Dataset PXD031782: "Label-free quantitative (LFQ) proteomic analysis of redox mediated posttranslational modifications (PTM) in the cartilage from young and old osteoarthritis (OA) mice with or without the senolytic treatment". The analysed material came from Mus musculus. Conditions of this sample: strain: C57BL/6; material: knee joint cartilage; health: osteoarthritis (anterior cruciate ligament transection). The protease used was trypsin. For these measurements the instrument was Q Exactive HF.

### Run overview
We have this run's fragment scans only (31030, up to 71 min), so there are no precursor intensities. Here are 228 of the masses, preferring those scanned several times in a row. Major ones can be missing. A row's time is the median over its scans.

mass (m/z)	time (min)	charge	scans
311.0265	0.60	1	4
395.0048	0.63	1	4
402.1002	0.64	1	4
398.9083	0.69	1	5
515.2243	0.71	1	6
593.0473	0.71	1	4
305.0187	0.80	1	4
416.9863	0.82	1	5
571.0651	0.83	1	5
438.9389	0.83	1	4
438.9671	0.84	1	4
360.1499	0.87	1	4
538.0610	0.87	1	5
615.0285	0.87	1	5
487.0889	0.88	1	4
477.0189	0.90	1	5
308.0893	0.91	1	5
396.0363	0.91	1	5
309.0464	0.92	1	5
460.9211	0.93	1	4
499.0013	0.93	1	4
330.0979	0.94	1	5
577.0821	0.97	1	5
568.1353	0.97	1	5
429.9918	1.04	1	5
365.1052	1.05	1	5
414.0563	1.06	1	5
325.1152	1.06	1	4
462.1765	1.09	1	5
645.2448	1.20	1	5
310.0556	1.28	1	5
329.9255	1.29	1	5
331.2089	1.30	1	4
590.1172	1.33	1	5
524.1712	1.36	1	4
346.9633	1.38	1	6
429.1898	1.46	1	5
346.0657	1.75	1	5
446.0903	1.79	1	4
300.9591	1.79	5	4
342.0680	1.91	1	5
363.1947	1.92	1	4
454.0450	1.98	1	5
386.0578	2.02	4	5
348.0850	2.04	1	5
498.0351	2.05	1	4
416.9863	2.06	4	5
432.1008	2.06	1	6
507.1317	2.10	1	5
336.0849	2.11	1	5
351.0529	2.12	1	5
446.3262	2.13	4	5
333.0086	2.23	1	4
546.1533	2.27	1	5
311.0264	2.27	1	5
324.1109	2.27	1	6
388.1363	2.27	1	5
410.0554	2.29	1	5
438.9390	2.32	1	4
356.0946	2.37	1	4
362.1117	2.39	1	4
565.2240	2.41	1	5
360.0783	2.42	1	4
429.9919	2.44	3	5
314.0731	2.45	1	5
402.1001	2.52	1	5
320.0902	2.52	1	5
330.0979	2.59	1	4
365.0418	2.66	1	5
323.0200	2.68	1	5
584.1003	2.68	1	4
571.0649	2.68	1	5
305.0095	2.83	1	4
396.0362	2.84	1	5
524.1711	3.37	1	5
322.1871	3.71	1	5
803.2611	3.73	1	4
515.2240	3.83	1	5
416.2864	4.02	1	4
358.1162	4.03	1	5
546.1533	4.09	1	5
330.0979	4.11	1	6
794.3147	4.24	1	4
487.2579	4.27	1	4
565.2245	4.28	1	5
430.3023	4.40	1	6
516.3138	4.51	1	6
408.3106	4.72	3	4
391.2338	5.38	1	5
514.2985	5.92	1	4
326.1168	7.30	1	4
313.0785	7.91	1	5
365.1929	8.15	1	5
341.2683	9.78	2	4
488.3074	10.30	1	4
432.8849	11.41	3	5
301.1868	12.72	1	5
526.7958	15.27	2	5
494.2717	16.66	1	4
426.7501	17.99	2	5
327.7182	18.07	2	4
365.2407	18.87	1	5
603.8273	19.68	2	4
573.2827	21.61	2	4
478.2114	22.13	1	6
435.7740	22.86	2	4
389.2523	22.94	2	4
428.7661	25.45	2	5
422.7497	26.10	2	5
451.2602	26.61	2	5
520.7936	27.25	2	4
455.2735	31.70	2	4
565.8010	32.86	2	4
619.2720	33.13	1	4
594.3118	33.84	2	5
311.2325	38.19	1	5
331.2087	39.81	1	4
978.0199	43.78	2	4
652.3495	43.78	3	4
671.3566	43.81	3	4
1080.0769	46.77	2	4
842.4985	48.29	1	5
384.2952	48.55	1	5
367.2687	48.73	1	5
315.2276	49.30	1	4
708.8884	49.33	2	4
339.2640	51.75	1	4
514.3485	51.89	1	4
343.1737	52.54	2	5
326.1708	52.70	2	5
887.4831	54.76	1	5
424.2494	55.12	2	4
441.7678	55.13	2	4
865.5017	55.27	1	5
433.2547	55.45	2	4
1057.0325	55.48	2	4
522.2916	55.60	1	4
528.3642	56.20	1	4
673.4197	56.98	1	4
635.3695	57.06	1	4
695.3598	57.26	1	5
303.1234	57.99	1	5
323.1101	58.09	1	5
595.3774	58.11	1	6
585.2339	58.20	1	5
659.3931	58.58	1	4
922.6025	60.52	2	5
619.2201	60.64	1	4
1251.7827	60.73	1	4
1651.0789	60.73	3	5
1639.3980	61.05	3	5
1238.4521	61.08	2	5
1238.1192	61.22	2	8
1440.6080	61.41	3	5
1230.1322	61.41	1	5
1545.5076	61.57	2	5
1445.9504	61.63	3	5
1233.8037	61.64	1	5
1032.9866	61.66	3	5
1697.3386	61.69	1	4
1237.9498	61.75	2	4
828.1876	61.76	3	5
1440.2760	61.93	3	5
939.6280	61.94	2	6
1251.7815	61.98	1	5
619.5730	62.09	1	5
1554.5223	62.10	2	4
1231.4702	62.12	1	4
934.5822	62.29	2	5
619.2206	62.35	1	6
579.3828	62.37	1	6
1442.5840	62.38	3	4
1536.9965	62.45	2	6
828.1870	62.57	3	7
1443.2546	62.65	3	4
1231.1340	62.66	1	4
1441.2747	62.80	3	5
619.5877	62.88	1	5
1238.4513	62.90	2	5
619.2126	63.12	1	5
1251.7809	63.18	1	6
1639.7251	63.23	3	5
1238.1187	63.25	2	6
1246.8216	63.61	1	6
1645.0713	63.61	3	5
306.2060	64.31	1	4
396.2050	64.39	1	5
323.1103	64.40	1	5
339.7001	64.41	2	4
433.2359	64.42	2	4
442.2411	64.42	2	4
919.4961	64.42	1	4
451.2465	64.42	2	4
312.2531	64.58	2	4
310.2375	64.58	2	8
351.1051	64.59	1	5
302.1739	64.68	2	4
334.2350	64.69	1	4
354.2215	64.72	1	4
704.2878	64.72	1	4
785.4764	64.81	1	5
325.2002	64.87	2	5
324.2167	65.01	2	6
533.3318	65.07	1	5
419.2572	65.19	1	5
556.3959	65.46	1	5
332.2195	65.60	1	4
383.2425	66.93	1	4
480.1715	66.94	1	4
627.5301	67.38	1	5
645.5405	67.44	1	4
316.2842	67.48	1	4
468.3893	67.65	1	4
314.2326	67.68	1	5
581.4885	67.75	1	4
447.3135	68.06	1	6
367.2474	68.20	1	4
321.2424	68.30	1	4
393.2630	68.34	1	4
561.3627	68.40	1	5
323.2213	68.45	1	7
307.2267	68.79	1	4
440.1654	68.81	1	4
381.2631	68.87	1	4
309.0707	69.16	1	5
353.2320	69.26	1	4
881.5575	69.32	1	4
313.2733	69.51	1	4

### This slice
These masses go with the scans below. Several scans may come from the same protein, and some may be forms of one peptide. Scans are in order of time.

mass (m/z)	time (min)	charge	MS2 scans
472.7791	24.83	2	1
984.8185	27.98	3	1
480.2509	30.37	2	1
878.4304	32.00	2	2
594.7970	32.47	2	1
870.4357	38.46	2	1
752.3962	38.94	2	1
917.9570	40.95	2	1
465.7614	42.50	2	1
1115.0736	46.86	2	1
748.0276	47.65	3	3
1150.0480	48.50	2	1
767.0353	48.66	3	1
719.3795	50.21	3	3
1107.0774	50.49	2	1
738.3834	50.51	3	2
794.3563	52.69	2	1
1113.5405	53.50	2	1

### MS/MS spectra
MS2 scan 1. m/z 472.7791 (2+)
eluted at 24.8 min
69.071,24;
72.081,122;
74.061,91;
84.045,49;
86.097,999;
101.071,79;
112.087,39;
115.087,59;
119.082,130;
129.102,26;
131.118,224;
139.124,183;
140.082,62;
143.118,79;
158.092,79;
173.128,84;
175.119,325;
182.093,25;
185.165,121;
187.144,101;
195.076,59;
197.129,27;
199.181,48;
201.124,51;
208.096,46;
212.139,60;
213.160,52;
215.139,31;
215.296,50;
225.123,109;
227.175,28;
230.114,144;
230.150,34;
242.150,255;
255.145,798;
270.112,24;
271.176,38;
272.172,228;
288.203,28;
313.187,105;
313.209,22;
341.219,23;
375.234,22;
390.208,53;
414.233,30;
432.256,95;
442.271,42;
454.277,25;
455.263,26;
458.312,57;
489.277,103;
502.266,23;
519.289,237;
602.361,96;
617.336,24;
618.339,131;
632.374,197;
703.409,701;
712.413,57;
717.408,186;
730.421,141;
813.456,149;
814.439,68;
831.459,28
Proposed peptides:
#1 IQALSGSLR (0.99)
Peak identities:
86.10 → imm(L/I)
703.41 → y7
175.12 → y1
242.15 → b2
519.29 → y5
632.37 → y6
813.46 → y8-H2O
225.12 → b2-NH3
313.19 → b3
432.26 → y4
173.13 → int(LS-CO)
158.09 → y1-NH3
101.07 → imm(Q)
814.44 → y8-NH3
201.12 → int(LS)
84.05 → imm(Q-NH3)
112.09 → imm(R-NH3)
271.18 → y2-NH3
288.20 → y2
502.27 → y5-NH3
375.23 → y3
Probable co-eluting peptide: VLQIVTNR [z=2] - b2 213.16, b3 341.22, y3 390.21, y4 489.28, y5 602.36, y6 730.42

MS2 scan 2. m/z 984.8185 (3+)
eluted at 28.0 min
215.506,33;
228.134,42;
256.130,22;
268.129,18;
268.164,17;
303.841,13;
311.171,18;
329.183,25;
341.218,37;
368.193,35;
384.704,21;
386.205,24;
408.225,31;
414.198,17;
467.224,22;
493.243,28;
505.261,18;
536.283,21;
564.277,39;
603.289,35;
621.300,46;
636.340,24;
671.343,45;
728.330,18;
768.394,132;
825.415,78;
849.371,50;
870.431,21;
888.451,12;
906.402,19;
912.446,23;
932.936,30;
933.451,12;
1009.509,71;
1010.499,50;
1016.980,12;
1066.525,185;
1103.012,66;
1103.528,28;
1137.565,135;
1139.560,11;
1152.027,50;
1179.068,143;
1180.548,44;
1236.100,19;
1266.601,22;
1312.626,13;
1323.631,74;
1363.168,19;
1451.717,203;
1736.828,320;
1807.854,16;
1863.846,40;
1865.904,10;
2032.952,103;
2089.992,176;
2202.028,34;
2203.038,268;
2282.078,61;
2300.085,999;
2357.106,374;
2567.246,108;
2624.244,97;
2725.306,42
Proposed peptides: no reliable match

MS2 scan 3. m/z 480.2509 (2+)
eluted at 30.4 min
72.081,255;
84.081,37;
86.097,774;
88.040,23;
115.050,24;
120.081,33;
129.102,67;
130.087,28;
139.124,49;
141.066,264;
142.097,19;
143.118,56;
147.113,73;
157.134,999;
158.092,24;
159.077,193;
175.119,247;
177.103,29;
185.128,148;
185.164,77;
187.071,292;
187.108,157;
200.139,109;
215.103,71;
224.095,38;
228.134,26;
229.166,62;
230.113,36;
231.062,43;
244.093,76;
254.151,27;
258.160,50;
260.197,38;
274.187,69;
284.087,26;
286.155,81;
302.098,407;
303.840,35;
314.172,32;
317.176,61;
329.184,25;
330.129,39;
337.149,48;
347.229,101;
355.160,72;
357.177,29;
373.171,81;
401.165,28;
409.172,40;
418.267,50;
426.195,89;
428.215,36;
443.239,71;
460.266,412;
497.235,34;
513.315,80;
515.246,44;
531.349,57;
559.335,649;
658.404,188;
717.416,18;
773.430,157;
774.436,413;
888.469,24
Proposed peptides:
#1 ADDVVWVR (0.99)
Peak identities:
559.34 → y4
460.27 → y3
302.10 → b3
187.07 → b2
72.08 → imm(V)
175.12 → y1
159.08 → a2
658.40 → y5
773.43 → y6
373.17 → a4
443.24 → y3-NH3
274.19 → y2
330.13 → int(DDV)
314.17 → int(DVV)
401.17 → b4
284.09 → b3-H2O
158.09 → y1-NH3
88.04 → imm(D)

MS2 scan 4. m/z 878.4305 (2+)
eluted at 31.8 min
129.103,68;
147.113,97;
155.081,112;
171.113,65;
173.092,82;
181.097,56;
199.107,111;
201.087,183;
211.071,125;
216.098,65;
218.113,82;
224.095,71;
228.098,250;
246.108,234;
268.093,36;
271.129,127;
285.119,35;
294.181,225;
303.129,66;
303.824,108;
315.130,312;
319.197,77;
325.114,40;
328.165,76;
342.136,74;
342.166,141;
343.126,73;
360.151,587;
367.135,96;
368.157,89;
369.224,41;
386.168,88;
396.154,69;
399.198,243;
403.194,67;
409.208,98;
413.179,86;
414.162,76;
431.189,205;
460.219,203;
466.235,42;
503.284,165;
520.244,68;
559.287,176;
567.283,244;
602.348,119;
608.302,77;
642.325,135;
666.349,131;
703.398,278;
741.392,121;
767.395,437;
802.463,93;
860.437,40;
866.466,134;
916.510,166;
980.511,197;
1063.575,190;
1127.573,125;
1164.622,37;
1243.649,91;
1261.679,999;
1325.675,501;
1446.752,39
Proposed peptides:
#1 (+57.02)-STGGAPTFNVTVTM(+15.99)TAK (0.65)
Peak identities:
1261.68 → y12-CH4SO
360.15 → b4
1325.68 → y12
767.40 → y7
703.40 → y7-CH4SO
228.10 → b2-H2O
567.28 → y5
246.11 → b2
431.19 → b5
460.22 → int(PTFN)
980.51 → y9
1063.58 → y10-CH4SO
559.29 → int(PTFNV)
916.51 → y9-CH4SO
503.28 → y5-CH4SO
866.47 → y8
666.35 → y6
1127.57 → y10
602.35 → y6-CH4SO
147.11 → y1
802.46 → y8-CH4SO
413.18 → b5-H2O
218.11 → a2
319.20 → y3
342.14 → b4-H2O
129.10 → y1-H2O
403.19 → a5
303.13 → b3
216.10 → int(TGG)
466.24 → y4
1446.75 → y15-CH4SO
1164.62 → y11-CH4SO
285.12 → b3-H2O

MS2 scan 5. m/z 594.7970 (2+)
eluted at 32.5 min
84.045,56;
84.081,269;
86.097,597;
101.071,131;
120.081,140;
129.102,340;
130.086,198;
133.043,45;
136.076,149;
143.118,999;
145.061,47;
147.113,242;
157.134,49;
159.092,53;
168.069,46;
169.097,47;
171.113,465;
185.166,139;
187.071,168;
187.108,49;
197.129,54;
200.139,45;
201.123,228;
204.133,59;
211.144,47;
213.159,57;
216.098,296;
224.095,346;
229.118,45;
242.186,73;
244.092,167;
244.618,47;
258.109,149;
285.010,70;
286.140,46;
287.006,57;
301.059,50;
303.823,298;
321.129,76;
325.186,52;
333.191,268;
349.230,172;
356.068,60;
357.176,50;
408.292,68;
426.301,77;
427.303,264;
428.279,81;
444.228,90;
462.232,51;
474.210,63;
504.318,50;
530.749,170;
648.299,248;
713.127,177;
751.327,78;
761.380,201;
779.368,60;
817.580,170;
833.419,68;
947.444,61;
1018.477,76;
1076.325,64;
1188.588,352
Proposed peptides:
#1 VAADALGEEWK (0.99)
Peak identities:
143.12 → a2
86.10 → imm(L/I)
171.11 → b2
1188.59 → prec
129.10 → y1-H2O
84.08 → imm(K-NH3)
333.19 → y2
648.30 → y5
147.11 → y1
761.38 → y6
130.09 → y1-NH3
258.11 → int(AAD)
1018.48 → y9
947.44 → y8
84.05 → imm(E-H2O)
159.09 → imm(W)
462.23 → y3
357.18 → b4

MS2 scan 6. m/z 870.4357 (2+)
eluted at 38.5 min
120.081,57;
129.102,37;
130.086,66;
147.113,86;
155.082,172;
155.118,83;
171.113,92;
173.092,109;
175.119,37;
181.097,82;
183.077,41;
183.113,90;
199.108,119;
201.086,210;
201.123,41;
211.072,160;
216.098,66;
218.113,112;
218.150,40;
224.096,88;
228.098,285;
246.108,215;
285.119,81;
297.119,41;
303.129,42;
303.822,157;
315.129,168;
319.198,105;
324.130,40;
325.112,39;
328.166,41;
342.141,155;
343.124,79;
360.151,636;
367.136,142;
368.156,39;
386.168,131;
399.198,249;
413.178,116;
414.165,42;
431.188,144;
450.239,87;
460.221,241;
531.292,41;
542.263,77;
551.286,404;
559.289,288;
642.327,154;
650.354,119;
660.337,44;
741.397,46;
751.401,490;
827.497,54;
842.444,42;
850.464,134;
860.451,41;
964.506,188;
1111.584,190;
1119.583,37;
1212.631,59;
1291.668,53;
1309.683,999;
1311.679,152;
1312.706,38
Proposed peptides:
#1 (+57.02)-STGGAPTFNVTVTMTAK (0.60)
Peak identities:
1309.68 → y12
360.15 → b4
751.40 → y7
551.29 → y5
559.29 → int(PTFNV)
228.10 → b2-H2O
460.22 → int(PTFN)
246.11 → b2
1111.58 → y10
964.51 → y9
155.08 → int(TA-H2O)
342.14 → b4-H2O
431.19 → b5
850.46 → y8
650.35 → y6
199.11 → int(PT)
413.18 → b5-H2O
218.11 → a2
173.09 → int(TA)
319.20 → y3
171.11 → int(PT-CO)
450.24 → y4
147.11 → y1
181.10 → int(PT-H2O)
285.12 → b3-H2O
216.10 → int(TGG)
130.09 → y1-NH3
1212.63 → y11
120.08 → imm(F)
1291.67 → y12-H2O
660.34 → int(PTFNVT)
303.13 → b3
201.12 → y2-NH3
218.15 → y2
129.10 → y1-H2O

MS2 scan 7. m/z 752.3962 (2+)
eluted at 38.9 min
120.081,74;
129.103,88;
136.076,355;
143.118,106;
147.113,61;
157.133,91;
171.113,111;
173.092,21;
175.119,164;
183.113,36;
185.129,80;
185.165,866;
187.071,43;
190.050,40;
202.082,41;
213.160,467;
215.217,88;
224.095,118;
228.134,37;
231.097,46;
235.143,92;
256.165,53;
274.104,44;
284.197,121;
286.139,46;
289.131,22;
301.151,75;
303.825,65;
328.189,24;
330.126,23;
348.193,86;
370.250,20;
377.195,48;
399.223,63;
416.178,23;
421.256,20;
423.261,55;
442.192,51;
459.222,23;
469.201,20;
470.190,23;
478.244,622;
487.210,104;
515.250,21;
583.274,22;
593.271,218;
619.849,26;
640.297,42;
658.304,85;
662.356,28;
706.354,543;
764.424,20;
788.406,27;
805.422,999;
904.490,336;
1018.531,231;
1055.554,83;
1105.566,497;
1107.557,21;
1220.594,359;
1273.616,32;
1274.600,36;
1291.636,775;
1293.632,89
Proposed peptides:
#1 LVADSNVVLDTAMR (0.99)
Peak identities:
805.42 → y7
185.17 → a2
1291.64 → y12
478.24 → y4
706.35 → y6
1105.57 → y10
213.16 → b2
1220.59 → y11
904.49 → y8
1018.53 → y9
593.27 → y5
175.12 → y1
284.20 → b3
171.11 → int(VA)
143.12 → int(VA-CO)
301.15 → int(SNV)
399.22 → b4
377.20 → y3
286.14 → int(VAD)
274.10 → int(ADS)
187.07 → int(AD)
202.08 → int(SN)
1274.60 → y12-NH3
1273.62 → y12-H2O
328.19 → int(VLD)
416.18 → int(DSNV)
289.13 → y2-NH3
583.27 → b6-NH3
173.09 → int(TA)

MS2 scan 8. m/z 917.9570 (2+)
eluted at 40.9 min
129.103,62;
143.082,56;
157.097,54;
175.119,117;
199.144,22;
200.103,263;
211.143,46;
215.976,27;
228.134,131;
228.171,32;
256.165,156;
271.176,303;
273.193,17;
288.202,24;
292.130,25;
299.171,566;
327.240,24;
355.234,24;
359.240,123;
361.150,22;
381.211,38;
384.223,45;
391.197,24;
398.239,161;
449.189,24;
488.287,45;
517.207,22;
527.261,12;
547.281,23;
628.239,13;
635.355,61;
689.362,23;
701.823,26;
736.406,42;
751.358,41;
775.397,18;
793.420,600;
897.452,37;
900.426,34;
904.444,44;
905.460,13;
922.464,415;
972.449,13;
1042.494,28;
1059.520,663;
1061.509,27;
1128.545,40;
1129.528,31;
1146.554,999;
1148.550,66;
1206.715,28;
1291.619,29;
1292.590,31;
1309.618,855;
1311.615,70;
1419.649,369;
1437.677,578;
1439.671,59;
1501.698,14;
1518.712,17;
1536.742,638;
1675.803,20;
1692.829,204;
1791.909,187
Proposed peptides:
#1 (+43.01)-VGVVQYSHEGTFEAIR (0.90)
Peak identities:
1146.55 → y10
1309.62 → y11
1059.52 → y9
1536.74 → y13
793.42 → y7
1437.68 → y12
299.17 → b3
922.46 → y8
271.18 → a3
200.10 → b2
1692.83 → y15
398.24 → b4
256.17 → int(GVV)
228.13 → int(VQ)
359.24 → y3
175.12 → y1
129.10 → int(GV-CO)
635.36 → y5
143.08 → b1
157.10 → int(GV)
488.29 → y4
384.22 → int(GVVQ)
904.44 → y8-H2O
1128.55 → y10-H2O
1292.59 → y11-NH3
1129.53 → y10-NH3
1042.49 → b9
292.13 → int(QY)
288.20 → y2
391.20 → int(VQY)
689.36 → b6
199.14 → int(VV)
517.21 → int(YSHE)
1675.80 → y15-NH3

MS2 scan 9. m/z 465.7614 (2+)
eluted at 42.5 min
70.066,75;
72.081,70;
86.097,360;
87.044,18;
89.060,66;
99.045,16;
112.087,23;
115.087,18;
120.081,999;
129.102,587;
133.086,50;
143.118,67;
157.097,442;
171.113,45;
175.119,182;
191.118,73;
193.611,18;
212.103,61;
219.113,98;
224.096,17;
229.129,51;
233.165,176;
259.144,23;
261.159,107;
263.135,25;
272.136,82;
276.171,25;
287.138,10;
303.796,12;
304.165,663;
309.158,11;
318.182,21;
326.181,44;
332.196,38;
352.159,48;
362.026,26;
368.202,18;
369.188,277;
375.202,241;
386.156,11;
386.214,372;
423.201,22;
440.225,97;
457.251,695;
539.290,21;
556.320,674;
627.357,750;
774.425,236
Proposed peptides:
#1 (+43.01)-LFAVAPNR (0.90)
Peak identities:
120.08 → imm(F)
627.36 → y6
457.25 → y4
556.32 → y5
304.17 → b2
129.10 → a1
157.10 → b1
386.21 → y3
86.10 → imm(L/I)
369.19 → y3-NH3
375.20 → b3
774.43 → y7
175.12 → y1
219.11 → int(FA)
440.23 → y4-NH3
272.14 → y2-NH3
70.07 → imm(P)
191.12 → int(FA-CO)
72.08 → imm(V)
143.12 → int(AV-CO)
212.10 → int(PN)
229.13 → y4++
171.11 → int(AV)
276.17 → a2
112.09 → imm(R-NH3)
318.18 → int(FAV)
539.29 → y5-NH3
368.20 → y3-H2O

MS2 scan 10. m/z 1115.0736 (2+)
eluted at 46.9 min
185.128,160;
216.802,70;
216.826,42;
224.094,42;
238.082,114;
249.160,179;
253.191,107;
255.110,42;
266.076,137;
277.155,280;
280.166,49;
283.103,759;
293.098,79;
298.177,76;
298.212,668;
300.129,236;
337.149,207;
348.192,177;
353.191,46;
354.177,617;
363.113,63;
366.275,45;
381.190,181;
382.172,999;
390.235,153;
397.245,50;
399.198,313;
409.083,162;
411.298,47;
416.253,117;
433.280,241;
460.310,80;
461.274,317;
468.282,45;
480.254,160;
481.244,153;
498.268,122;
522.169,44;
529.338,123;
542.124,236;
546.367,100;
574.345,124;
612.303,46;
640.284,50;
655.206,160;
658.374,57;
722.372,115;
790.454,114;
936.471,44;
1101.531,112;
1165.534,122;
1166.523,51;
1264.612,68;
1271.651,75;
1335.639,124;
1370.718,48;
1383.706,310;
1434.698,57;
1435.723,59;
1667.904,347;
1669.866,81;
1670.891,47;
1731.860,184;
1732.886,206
Proposed peptides:
#1 (+57.02)-QNVVPTVVAVGGDVDM(+15.99)DVLTK (0.60)
Peak identities:
382.17 → b3-NH3
283.10 → b2-NH3
399.20 → b3
300.13 → b2
1731.86 → y17
381.19 → b3-H2O
480.25 → b4-H2O
481.24 → b4-NH3
1335.64 → y13
498.27 → b4
1165.53 → y11
722.37 → y6
1101.53 → y11-CH4SO
460.31 → y4
298.18 → int(VPT)
1264.61 → y12
658.37 → y6-CH4SO
1434.70 → y14
397.25 → int(VVPT)
280.17 → int(VPT-H2O)
1370.72 → y14-CH4SO
468.28 → int(PTVVA)
936.47 → y8

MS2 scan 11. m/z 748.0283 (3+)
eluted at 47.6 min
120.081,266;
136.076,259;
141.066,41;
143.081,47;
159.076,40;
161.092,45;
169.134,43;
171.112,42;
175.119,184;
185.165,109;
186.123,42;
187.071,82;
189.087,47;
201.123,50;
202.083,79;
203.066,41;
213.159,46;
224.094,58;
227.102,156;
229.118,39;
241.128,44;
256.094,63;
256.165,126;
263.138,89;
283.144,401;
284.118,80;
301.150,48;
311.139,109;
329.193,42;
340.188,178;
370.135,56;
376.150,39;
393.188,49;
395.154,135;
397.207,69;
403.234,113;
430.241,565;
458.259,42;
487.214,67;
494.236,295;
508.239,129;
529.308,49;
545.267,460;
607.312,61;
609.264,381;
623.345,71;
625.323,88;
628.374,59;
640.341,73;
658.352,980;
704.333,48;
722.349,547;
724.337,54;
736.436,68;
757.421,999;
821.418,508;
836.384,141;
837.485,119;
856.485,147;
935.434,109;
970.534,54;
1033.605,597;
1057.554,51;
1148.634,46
Proposed peptides:
#1 FYEGPELVADSNVVLDTAM(+15.99)R (0.90)
Peak identities:
757.42 → y7-CH4SO
658.35 → y6-CH4SO
430.24 → y4-CH4SO
722.35 → y6
821.42 → y7
545.27 → y5-CH4SO
283.14 → a2
609.26 → y5
494.24 → y4
120.08 → imm(F)
136.08 → imm(Y)
175.12 → y1
340.19 → int(PEL)
856.49 → y8-CH4SO
836.38 → b7
311.14 → b2
625.32 → int(PELVAD)
397.21 → int(GPEL)
970.53 → y9-CH4SO
393.19 → y3
704.33 → y6-H2O
301.15 → int(SNV)
329.19 → y3-CH4SO

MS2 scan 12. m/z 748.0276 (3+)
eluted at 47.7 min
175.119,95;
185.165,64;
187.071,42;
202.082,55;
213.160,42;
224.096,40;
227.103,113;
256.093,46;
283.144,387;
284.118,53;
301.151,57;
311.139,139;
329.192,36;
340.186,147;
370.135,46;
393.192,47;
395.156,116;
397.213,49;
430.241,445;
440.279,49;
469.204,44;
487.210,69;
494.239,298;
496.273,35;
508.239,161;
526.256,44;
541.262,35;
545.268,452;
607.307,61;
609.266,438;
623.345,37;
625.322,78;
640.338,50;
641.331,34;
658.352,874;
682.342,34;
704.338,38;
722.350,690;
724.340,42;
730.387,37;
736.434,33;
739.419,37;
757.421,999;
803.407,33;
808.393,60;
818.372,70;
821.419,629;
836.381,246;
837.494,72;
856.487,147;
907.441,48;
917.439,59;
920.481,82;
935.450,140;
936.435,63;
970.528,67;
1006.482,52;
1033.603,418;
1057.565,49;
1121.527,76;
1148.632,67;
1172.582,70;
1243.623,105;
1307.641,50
The same precursor as scan 11 and at about the same time. Recurring here: that scan's b2, b7, y1, y3, y4, y5, y6 and y7.
Proposed peptides:
#1 FYEGPELVADSNVVLDTAM(+15.99)R (0.99)
Peak identities:
757.42 → y7-CH4SO
658.35 → y6-CH4SO
722.35 → y6
821.42 → y7
545.27 → y5-CH4SO
430.24 → y4-CH4SO
609.27 → y5
283.14 → a2
494.24 → y4
836.38 → b7
856.49 → y8-CH4SO
340.19 → int(PEL)
935.45 → b8
311.14 → b2
1243.62 → y12-CH4SO
175.12 → y1
920.48 → y8
625.32 → int(PELVAD)
818.37 → b7-H2O
970.53 → y9-CH4SO
808.39 → a7
917.44 → b8-H2O
301.15 → int(SNV)
1006.48 → b9
1057.57 → y10-CH4SO
393.19 → y3
704.34 → y6-H2O
329.19 → y3-CH4SO
803.41 → y7-H2O

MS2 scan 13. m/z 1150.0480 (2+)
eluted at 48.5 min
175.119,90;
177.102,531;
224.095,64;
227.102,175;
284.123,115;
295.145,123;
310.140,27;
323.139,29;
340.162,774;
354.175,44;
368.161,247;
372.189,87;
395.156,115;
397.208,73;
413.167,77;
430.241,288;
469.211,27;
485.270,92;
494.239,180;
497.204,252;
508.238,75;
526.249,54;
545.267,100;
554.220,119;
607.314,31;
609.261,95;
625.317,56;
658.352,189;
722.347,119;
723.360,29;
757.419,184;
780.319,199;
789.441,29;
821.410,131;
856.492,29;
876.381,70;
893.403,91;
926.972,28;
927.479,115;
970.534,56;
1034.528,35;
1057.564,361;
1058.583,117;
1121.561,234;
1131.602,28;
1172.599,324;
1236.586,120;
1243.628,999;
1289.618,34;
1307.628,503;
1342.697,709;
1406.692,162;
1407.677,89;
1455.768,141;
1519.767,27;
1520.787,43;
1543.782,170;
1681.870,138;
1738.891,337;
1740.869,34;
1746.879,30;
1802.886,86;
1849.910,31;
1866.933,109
Compared with scan 11, the neutral mass is about 57.02 Da heavier. Recurring here: that scan's y1, y4, y5, y6 and y7. Moved by the same mass: scan 11's b2 to 368.16, b7 to 893.40.
Proposed peptides:
#1 (+57.02)-FYEGPELVADSNVVLDTAM(+15.99)R (0.75)
Peak identities:
1243.63 → y12-CH4SO
340.16 → a2
1342.70 → y13-CH4SO
177.10 → a1
1307.63 → y12
1057.56 → y10-CH4SO
1738.89 → y17-CH4SO
430.24 → y4-CH4SO
497.20 → b3
368.16 → b2
1121.56 → y10
780.32 → b6
658.35 → y6-CH4SO
757.42 → y7-CH4SO
494.24 → y4
227.10 → int(PE)
1406.69 → y13
1455.77 → y14-CH4SO
1681.87 → y16-CH4SO
821.41 → y7
1236.59 → y11
722.35 → y6
554.22 → b4
284.12 → int(EGP)
545.27 → y5-CH4SO
609.26 → y5
893.40 → b7
175.12 → y1
1802.89 → y17
413.17 → int(EGPE)
397.21 → int(GPEL)
970.53 → y9-CH4SO
625.32 → int(PELVAD)
1034.53 → y9
1289.62 → y12-H2O
856.49 → y8-CH4SO
469.21 → a3
1519.77 → y14

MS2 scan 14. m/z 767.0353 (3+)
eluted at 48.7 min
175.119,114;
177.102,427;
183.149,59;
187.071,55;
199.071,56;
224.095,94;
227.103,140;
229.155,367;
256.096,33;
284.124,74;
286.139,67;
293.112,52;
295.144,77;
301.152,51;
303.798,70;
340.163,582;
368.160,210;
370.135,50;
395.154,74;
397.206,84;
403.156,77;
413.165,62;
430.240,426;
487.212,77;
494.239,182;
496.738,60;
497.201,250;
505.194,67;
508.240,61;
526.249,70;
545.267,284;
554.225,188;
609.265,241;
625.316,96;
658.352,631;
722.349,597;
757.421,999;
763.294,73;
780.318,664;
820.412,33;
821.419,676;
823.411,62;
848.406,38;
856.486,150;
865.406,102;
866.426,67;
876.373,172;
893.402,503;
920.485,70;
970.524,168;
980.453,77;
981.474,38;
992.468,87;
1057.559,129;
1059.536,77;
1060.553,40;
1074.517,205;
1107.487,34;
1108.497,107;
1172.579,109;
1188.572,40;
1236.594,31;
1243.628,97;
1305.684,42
Relative to scan 11, the neutral mass is about 57.02 Da heavier. Recurring here: scan 11's y1, y4, y5, y6 and y7. Moved by the same mass: that scan's b2 to 368.16, b7 to 893.40.
Proposed peptides:
#1 (+57.02)-FYEGPELVADSNVVLDTAM(+15.99)R (0.75)
Peak identities:
757.42 → y7-CH4SO
821.42 → y7
780.32 → b6
658.35 → y6-CH4SO
722.35 → y6
340.16 → a2
893.40 → b7
177.10 → a1
430.24 → y4-CH4SO
545.27 → y5-CH4SO
497.20 → b3
609.27 → y5
368.16 → b2
554.23 → b4
494.24 → y4
970.52 → y9-CH4SO
856.49 → y8-CH4SO
227.10 → int(PE)
1057.56 → y10-CH4SO
175.12 → y1
865.41 → a7
1243.63 → y12-CH4SO
625.32 → int(PELVAD)
992.47 → b8
397.21 → int(GPEL)
284.12 → int(EGP)
920.49 → y8
286.14 → int(VAD)
413.17 → int(EGPE)
187.07 → int(EG)
293.11 → int(YE)
301.15 → int(SNV)
1236.59 → y11

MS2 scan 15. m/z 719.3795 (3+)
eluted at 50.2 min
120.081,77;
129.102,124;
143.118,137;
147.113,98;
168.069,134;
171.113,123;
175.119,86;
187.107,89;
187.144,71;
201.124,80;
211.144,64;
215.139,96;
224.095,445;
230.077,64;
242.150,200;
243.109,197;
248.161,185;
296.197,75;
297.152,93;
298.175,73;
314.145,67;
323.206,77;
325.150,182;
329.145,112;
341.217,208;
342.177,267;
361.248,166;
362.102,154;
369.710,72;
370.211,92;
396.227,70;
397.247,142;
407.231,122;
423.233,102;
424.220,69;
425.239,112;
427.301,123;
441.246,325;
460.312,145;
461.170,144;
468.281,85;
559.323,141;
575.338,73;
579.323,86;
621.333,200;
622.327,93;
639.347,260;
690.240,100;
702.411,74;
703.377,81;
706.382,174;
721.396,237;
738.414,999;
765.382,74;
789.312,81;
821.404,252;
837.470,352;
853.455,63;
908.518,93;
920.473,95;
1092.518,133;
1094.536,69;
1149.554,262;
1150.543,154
Proposed peptides:
#1 QNVVPTVVAVGGDVDMDVLTK (0.99)
Peak identities:
738.41 → b7
441.25 → b4
342.18 → b3
1149.55 → y11
639.35 → b6
821.40 → y7
721.40 → b7-NH3
621.33 → b6-H2O
243.11 → b2
248.16 → y2
325.15 → b3-NH3
706.38 → y6
361.25 → y3
362.10 → int(DMD)
460.31 → y4
461.17 → int(DVDM)
397.25 → int(VVPT)
143.12 → int(VA-CO)
1092.52 → y10
129.10 → y1-H2O
171.11 → int(VA)
329.15 → int(VGGD)
423.23 → b4-H2O
147.11 → y1
215.14 → int(LT)
920.47 → y8
622.33 → b6-NH3
908.52 → b9
468.28 → int(PTVVA)
201.12 → int(TV)
296.20 → int(VVP)
575.34 → y5
298.18 → int(VPT)
187.14 → int(LT-CO)
424.22 → b4-NH3
230.08 → int(GGD)

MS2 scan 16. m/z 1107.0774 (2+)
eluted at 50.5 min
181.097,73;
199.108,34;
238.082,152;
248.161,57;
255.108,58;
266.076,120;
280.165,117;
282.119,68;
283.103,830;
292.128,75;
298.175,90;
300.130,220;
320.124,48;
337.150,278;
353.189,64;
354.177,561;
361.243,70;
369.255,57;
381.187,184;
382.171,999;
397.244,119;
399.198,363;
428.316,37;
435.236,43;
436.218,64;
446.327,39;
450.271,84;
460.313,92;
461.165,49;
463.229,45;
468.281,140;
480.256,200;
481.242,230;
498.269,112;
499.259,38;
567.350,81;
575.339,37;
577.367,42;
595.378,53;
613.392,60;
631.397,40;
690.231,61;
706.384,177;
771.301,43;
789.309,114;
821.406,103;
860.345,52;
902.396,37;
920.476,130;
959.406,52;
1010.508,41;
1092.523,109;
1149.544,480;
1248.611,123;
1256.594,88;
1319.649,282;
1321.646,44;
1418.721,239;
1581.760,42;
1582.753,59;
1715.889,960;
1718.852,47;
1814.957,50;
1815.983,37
Against scan 15, this peptide measures about 57.02 Da heavier. The peaks in common include that scan's y3, y4, y5, y6, y7, y8, y10 and y11. Moved by the same mass: that scan's b2 to 300.13, b3 to 399.20, b4 to 498.27.
Proposed peptides:
#1 (+57.02)-QNVVPTVVAVGGDVDMDVLTK (0.65)
Peak identities:
382.17 → b3-NH3
1715.89 → y17
283.10 → b2-NH3
1149.54 → y11
399.20 → b3
1319.65 → y13
1418.72 → y14
481.24 → b4-NH3
300.13 → b2
480.26 → b4-H2O
381.19 → b3-H2O
706.38 → y6
468.28 → int(PTVVA)
920.48 → y8
1248.61 → y12
397.24 → int(VVPT)
280.17 → int(VPT-H2O)
498.27 → b4
1092.52 → y10
821.41 → y7
460.31 → y4
298.18 → int(VPT)
567.35 → int(PTVVAV)
181.10 → int(PT-H2O)
361.24 → y3
282.12 → b2-H2O
248.16 → y2
1814.96 → y18
575.34 → y5
199.11 → int(PT)

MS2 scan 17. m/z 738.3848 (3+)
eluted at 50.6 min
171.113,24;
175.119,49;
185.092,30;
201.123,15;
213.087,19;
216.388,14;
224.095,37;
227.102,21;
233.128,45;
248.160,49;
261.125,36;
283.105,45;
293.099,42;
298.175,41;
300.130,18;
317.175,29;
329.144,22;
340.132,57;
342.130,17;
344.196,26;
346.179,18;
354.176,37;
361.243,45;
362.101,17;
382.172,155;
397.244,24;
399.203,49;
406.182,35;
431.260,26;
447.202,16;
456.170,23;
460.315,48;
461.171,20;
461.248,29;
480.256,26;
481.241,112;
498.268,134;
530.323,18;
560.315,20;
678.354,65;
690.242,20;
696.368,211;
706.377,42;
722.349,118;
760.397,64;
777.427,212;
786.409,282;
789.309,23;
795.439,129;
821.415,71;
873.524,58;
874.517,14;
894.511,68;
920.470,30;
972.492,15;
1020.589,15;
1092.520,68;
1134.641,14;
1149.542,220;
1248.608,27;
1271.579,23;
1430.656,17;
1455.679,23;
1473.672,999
Compared with scan 15, the neutral mass is about 57.02 Da heavier. Shared peaks include that scan's y2, y3, y4, y6, y7, y8, y10 and y11. Moved by the same mass: that scan's b2 to 300.13, b3 to 399.20, b4 to 498.27, b6 to 696.37, b7 to 795.44.
Proposed peptides:
#1 (+57.02)-QNVVPTVVAVGGDVDMDVLTK (0.75)
Peak identities:
1149.54 → y11
777.43 → b7-H2O
696.37 → b6
382.17 → b3-NH3
498.27 → b4
795.44 → b7
481.24 → b4-NH3
821.42 → y7
1092.52 → y10
894.51 → b8
678.35 → b6-H2O
248.16 → y2
399.20 → b3
460.32 → y4
361.24 → y3
283.11 → b2-NH3
706.38 → y6
298.18 → int(VPT)
920.47 → y8
1248.61 → y12
480.26 → b4-H2O
397.24 → int(VVPT)
171.11 → int(VA)
329.14 → int(VGGD)
461.17 → int(DVDM)
300.13 → b2
362.10 → int(DMD)
201.12 → int(TV)

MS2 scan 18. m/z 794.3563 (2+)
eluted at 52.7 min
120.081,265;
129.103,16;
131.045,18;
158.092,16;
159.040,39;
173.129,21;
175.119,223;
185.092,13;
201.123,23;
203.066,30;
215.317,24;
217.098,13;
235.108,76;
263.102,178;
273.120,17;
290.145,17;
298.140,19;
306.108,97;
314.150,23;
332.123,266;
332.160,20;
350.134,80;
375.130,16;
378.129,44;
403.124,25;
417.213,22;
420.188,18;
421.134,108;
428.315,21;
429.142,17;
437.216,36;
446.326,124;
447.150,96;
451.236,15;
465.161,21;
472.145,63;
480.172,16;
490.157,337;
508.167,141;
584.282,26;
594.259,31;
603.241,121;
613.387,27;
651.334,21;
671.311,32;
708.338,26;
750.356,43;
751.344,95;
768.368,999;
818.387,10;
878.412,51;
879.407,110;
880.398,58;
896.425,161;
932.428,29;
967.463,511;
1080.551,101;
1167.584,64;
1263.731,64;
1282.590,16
Proposed peptides:
#1 (+43.01)-DFDSLAQPSFFDR (0.90)
Peak identities:
768.37 → y6
967.46 → y8
490.16 → b4-H2O
332.12 → int(FDS-H2O)
120.08 → imm(F)
175.12 → y1
263.10 → int(FD)
896.43 → y7
508.17 → b4
603.24 → b5-H2O
879.41 → y7-NH3
421.13 → b3
1080.55 → y9
306.11 → b2
751.34 → y6-NH3
350.13 → int(FDS)
235.11 → int(SF)
1167.58 → y10
878.41 → y7-H2O
750.36 → y6-H2O
159.04 → b1
437.22 → y3
671.31 → y5
594.26 → int(PSFFD)
203.07 → int(DS)
584.28 → y4
403.12 → b3-H2O
201.12 → int(SL)
314.15 → int(PSF-H2O)
173.13 → int(SL-CO)
332.16 → int(PSF)
131.05 → a1
420.19 → y3-NH3
290.15 → y2
273.12 → y2-NH3
480.17 → a4
158.09 → y1-NH3
217.10 → int(SF-H2O)
185.09 → int(PS)

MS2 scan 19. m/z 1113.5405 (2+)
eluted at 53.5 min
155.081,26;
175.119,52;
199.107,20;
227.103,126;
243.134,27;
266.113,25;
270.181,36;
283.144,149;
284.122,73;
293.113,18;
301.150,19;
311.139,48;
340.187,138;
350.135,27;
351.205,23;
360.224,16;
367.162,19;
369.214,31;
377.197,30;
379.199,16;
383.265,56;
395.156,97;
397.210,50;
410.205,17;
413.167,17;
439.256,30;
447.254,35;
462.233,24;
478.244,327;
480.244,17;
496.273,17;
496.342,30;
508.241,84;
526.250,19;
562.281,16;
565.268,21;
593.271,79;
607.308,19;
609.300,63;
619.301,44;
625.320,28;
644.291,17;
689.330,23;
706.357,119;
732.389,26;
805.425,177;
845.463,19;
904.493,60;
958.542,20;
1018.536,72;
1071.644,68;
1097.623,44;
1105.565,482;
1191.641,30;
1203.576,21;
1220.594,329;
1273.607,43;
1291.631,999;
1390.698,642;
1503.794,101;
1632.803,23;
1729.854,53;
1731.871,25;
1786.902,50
Compared with scan 12, this peptide measures about 15.99 Da lighter. The peaks in common include scan 12's b2 and y1. Moved by the same mass: that scan's y3 to 377.20, y4 to 478.24, y5 to 593.27, y6 to 706.36, y7 to 805.43.
Proposed peptides:
#1 FYEGPELVADSNVVLDTAMR (0.99)
Peak identities:
1291.63 → y12
1390.70 → y13
1105.57 → y10
1220.59 → y11
478.24 → y4
805.43 → y7
283.14 → a2
340.19 → int(PEL)
227.10 → int(PE)
706.36 → y6
1503.79 → y14
593.27 → y5
284.12 → int(EGP)
1018.54 → y9
904.49 → y8
175.12 → y1
397.21 → int(GPEL)
1786.90 → y17
311.14 → b2
377.20 → y3
439.26 → int(PELV)
625.32 → int(PELVAD)
243.13 → int(EL)
350.14 → int(YEG)
155.08 → int(GP)
266.11 → int(EGP-H2O)
689.33 → y6-NH3
1203.58 → y11-NH3
199.11 → int(PE-CO)
301.15 → int(SNV)
293.11 → int(YE)
413.17 → int(EGPE)

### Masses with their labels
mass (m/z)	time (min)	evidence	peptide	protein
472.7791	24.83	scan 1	IQALSGSLR	Tnc
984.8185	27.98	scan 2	unknown	-
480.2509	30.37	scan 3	ADDVVWVR	Dars1
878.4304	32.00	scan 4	(+57.02)-STGGAPTFNVTVTM(+15.99)TAK (uncertain)	Pfn1, if the peptide is right
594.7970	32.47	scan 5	VAADALGEEWK	Rps6
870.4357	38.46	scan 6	(+57.02)-STGGAPTFNVTVTMTAK (uncertain)	Pfn1, if the peptide is right
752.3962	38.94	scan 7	LVADSNVVLDTAMR	Comp
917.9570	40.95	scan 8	(+43.01)-VGVVQYSHEGTFEAIR	Col6a2
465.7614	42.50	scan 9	(+43.01)-LFAVAPNR	Col6a2
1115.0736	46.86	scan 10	(+57.02)-QNVVPTVVAVGGDVDM(+15.99)DVLTK (uncertain)	Col6a2, if the peptide is right
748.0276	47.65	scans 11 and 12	FYEGPELVADSNVVLDTAM(+15.99)R	Comp
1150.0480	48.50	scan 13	(+57.02)-FYEGPELVADSNVVLDTAM(+15.99)R (uncertain)	Comp, if the peptide is right
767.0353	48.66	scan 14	(+57.02)-FYEGPELVADSNVVLDTAM(+15.99)R (uncertain)	Comp, if the peptide is right
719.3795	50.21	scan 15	QNVVPTVVAVGGDVDMDVLTK	Col6a2
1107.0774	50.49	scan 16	(+57.02)-QNVVPTVVAVGGDVDMDVLTK (uncertain)	Col6a2, if the peptide is right
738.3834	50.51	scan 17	(+57.02)-QNVVPTVVAVGGDVDMDVLTK (uncertain)	Col6a2, if the peptide is right
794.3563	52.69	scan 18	(+43.01)-DFDSLAQPSFFDR	Col6a2
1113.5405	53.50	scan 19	FYEGPELVADSNVVLDTAMR	Comp

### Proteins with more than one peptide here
- Scans 7, 11, 12 and 19: 2 peptides of Cartilage oligomeric matrix protein (Comp, Q9R0G6). These scans cover residues 697-716 of its 755 residues. Scans 13 and 14 may belong here too.
- Scans 8, 9, 15 and 18: 4 peptides of Collagen alpha-2(VI) chain (Col6a2, Q02788). These scans cover residues 202-209, 675-690, 982-1002 and 1016-1028 of its 1034 residues. Scans 10, 16 and 17 may belong here too.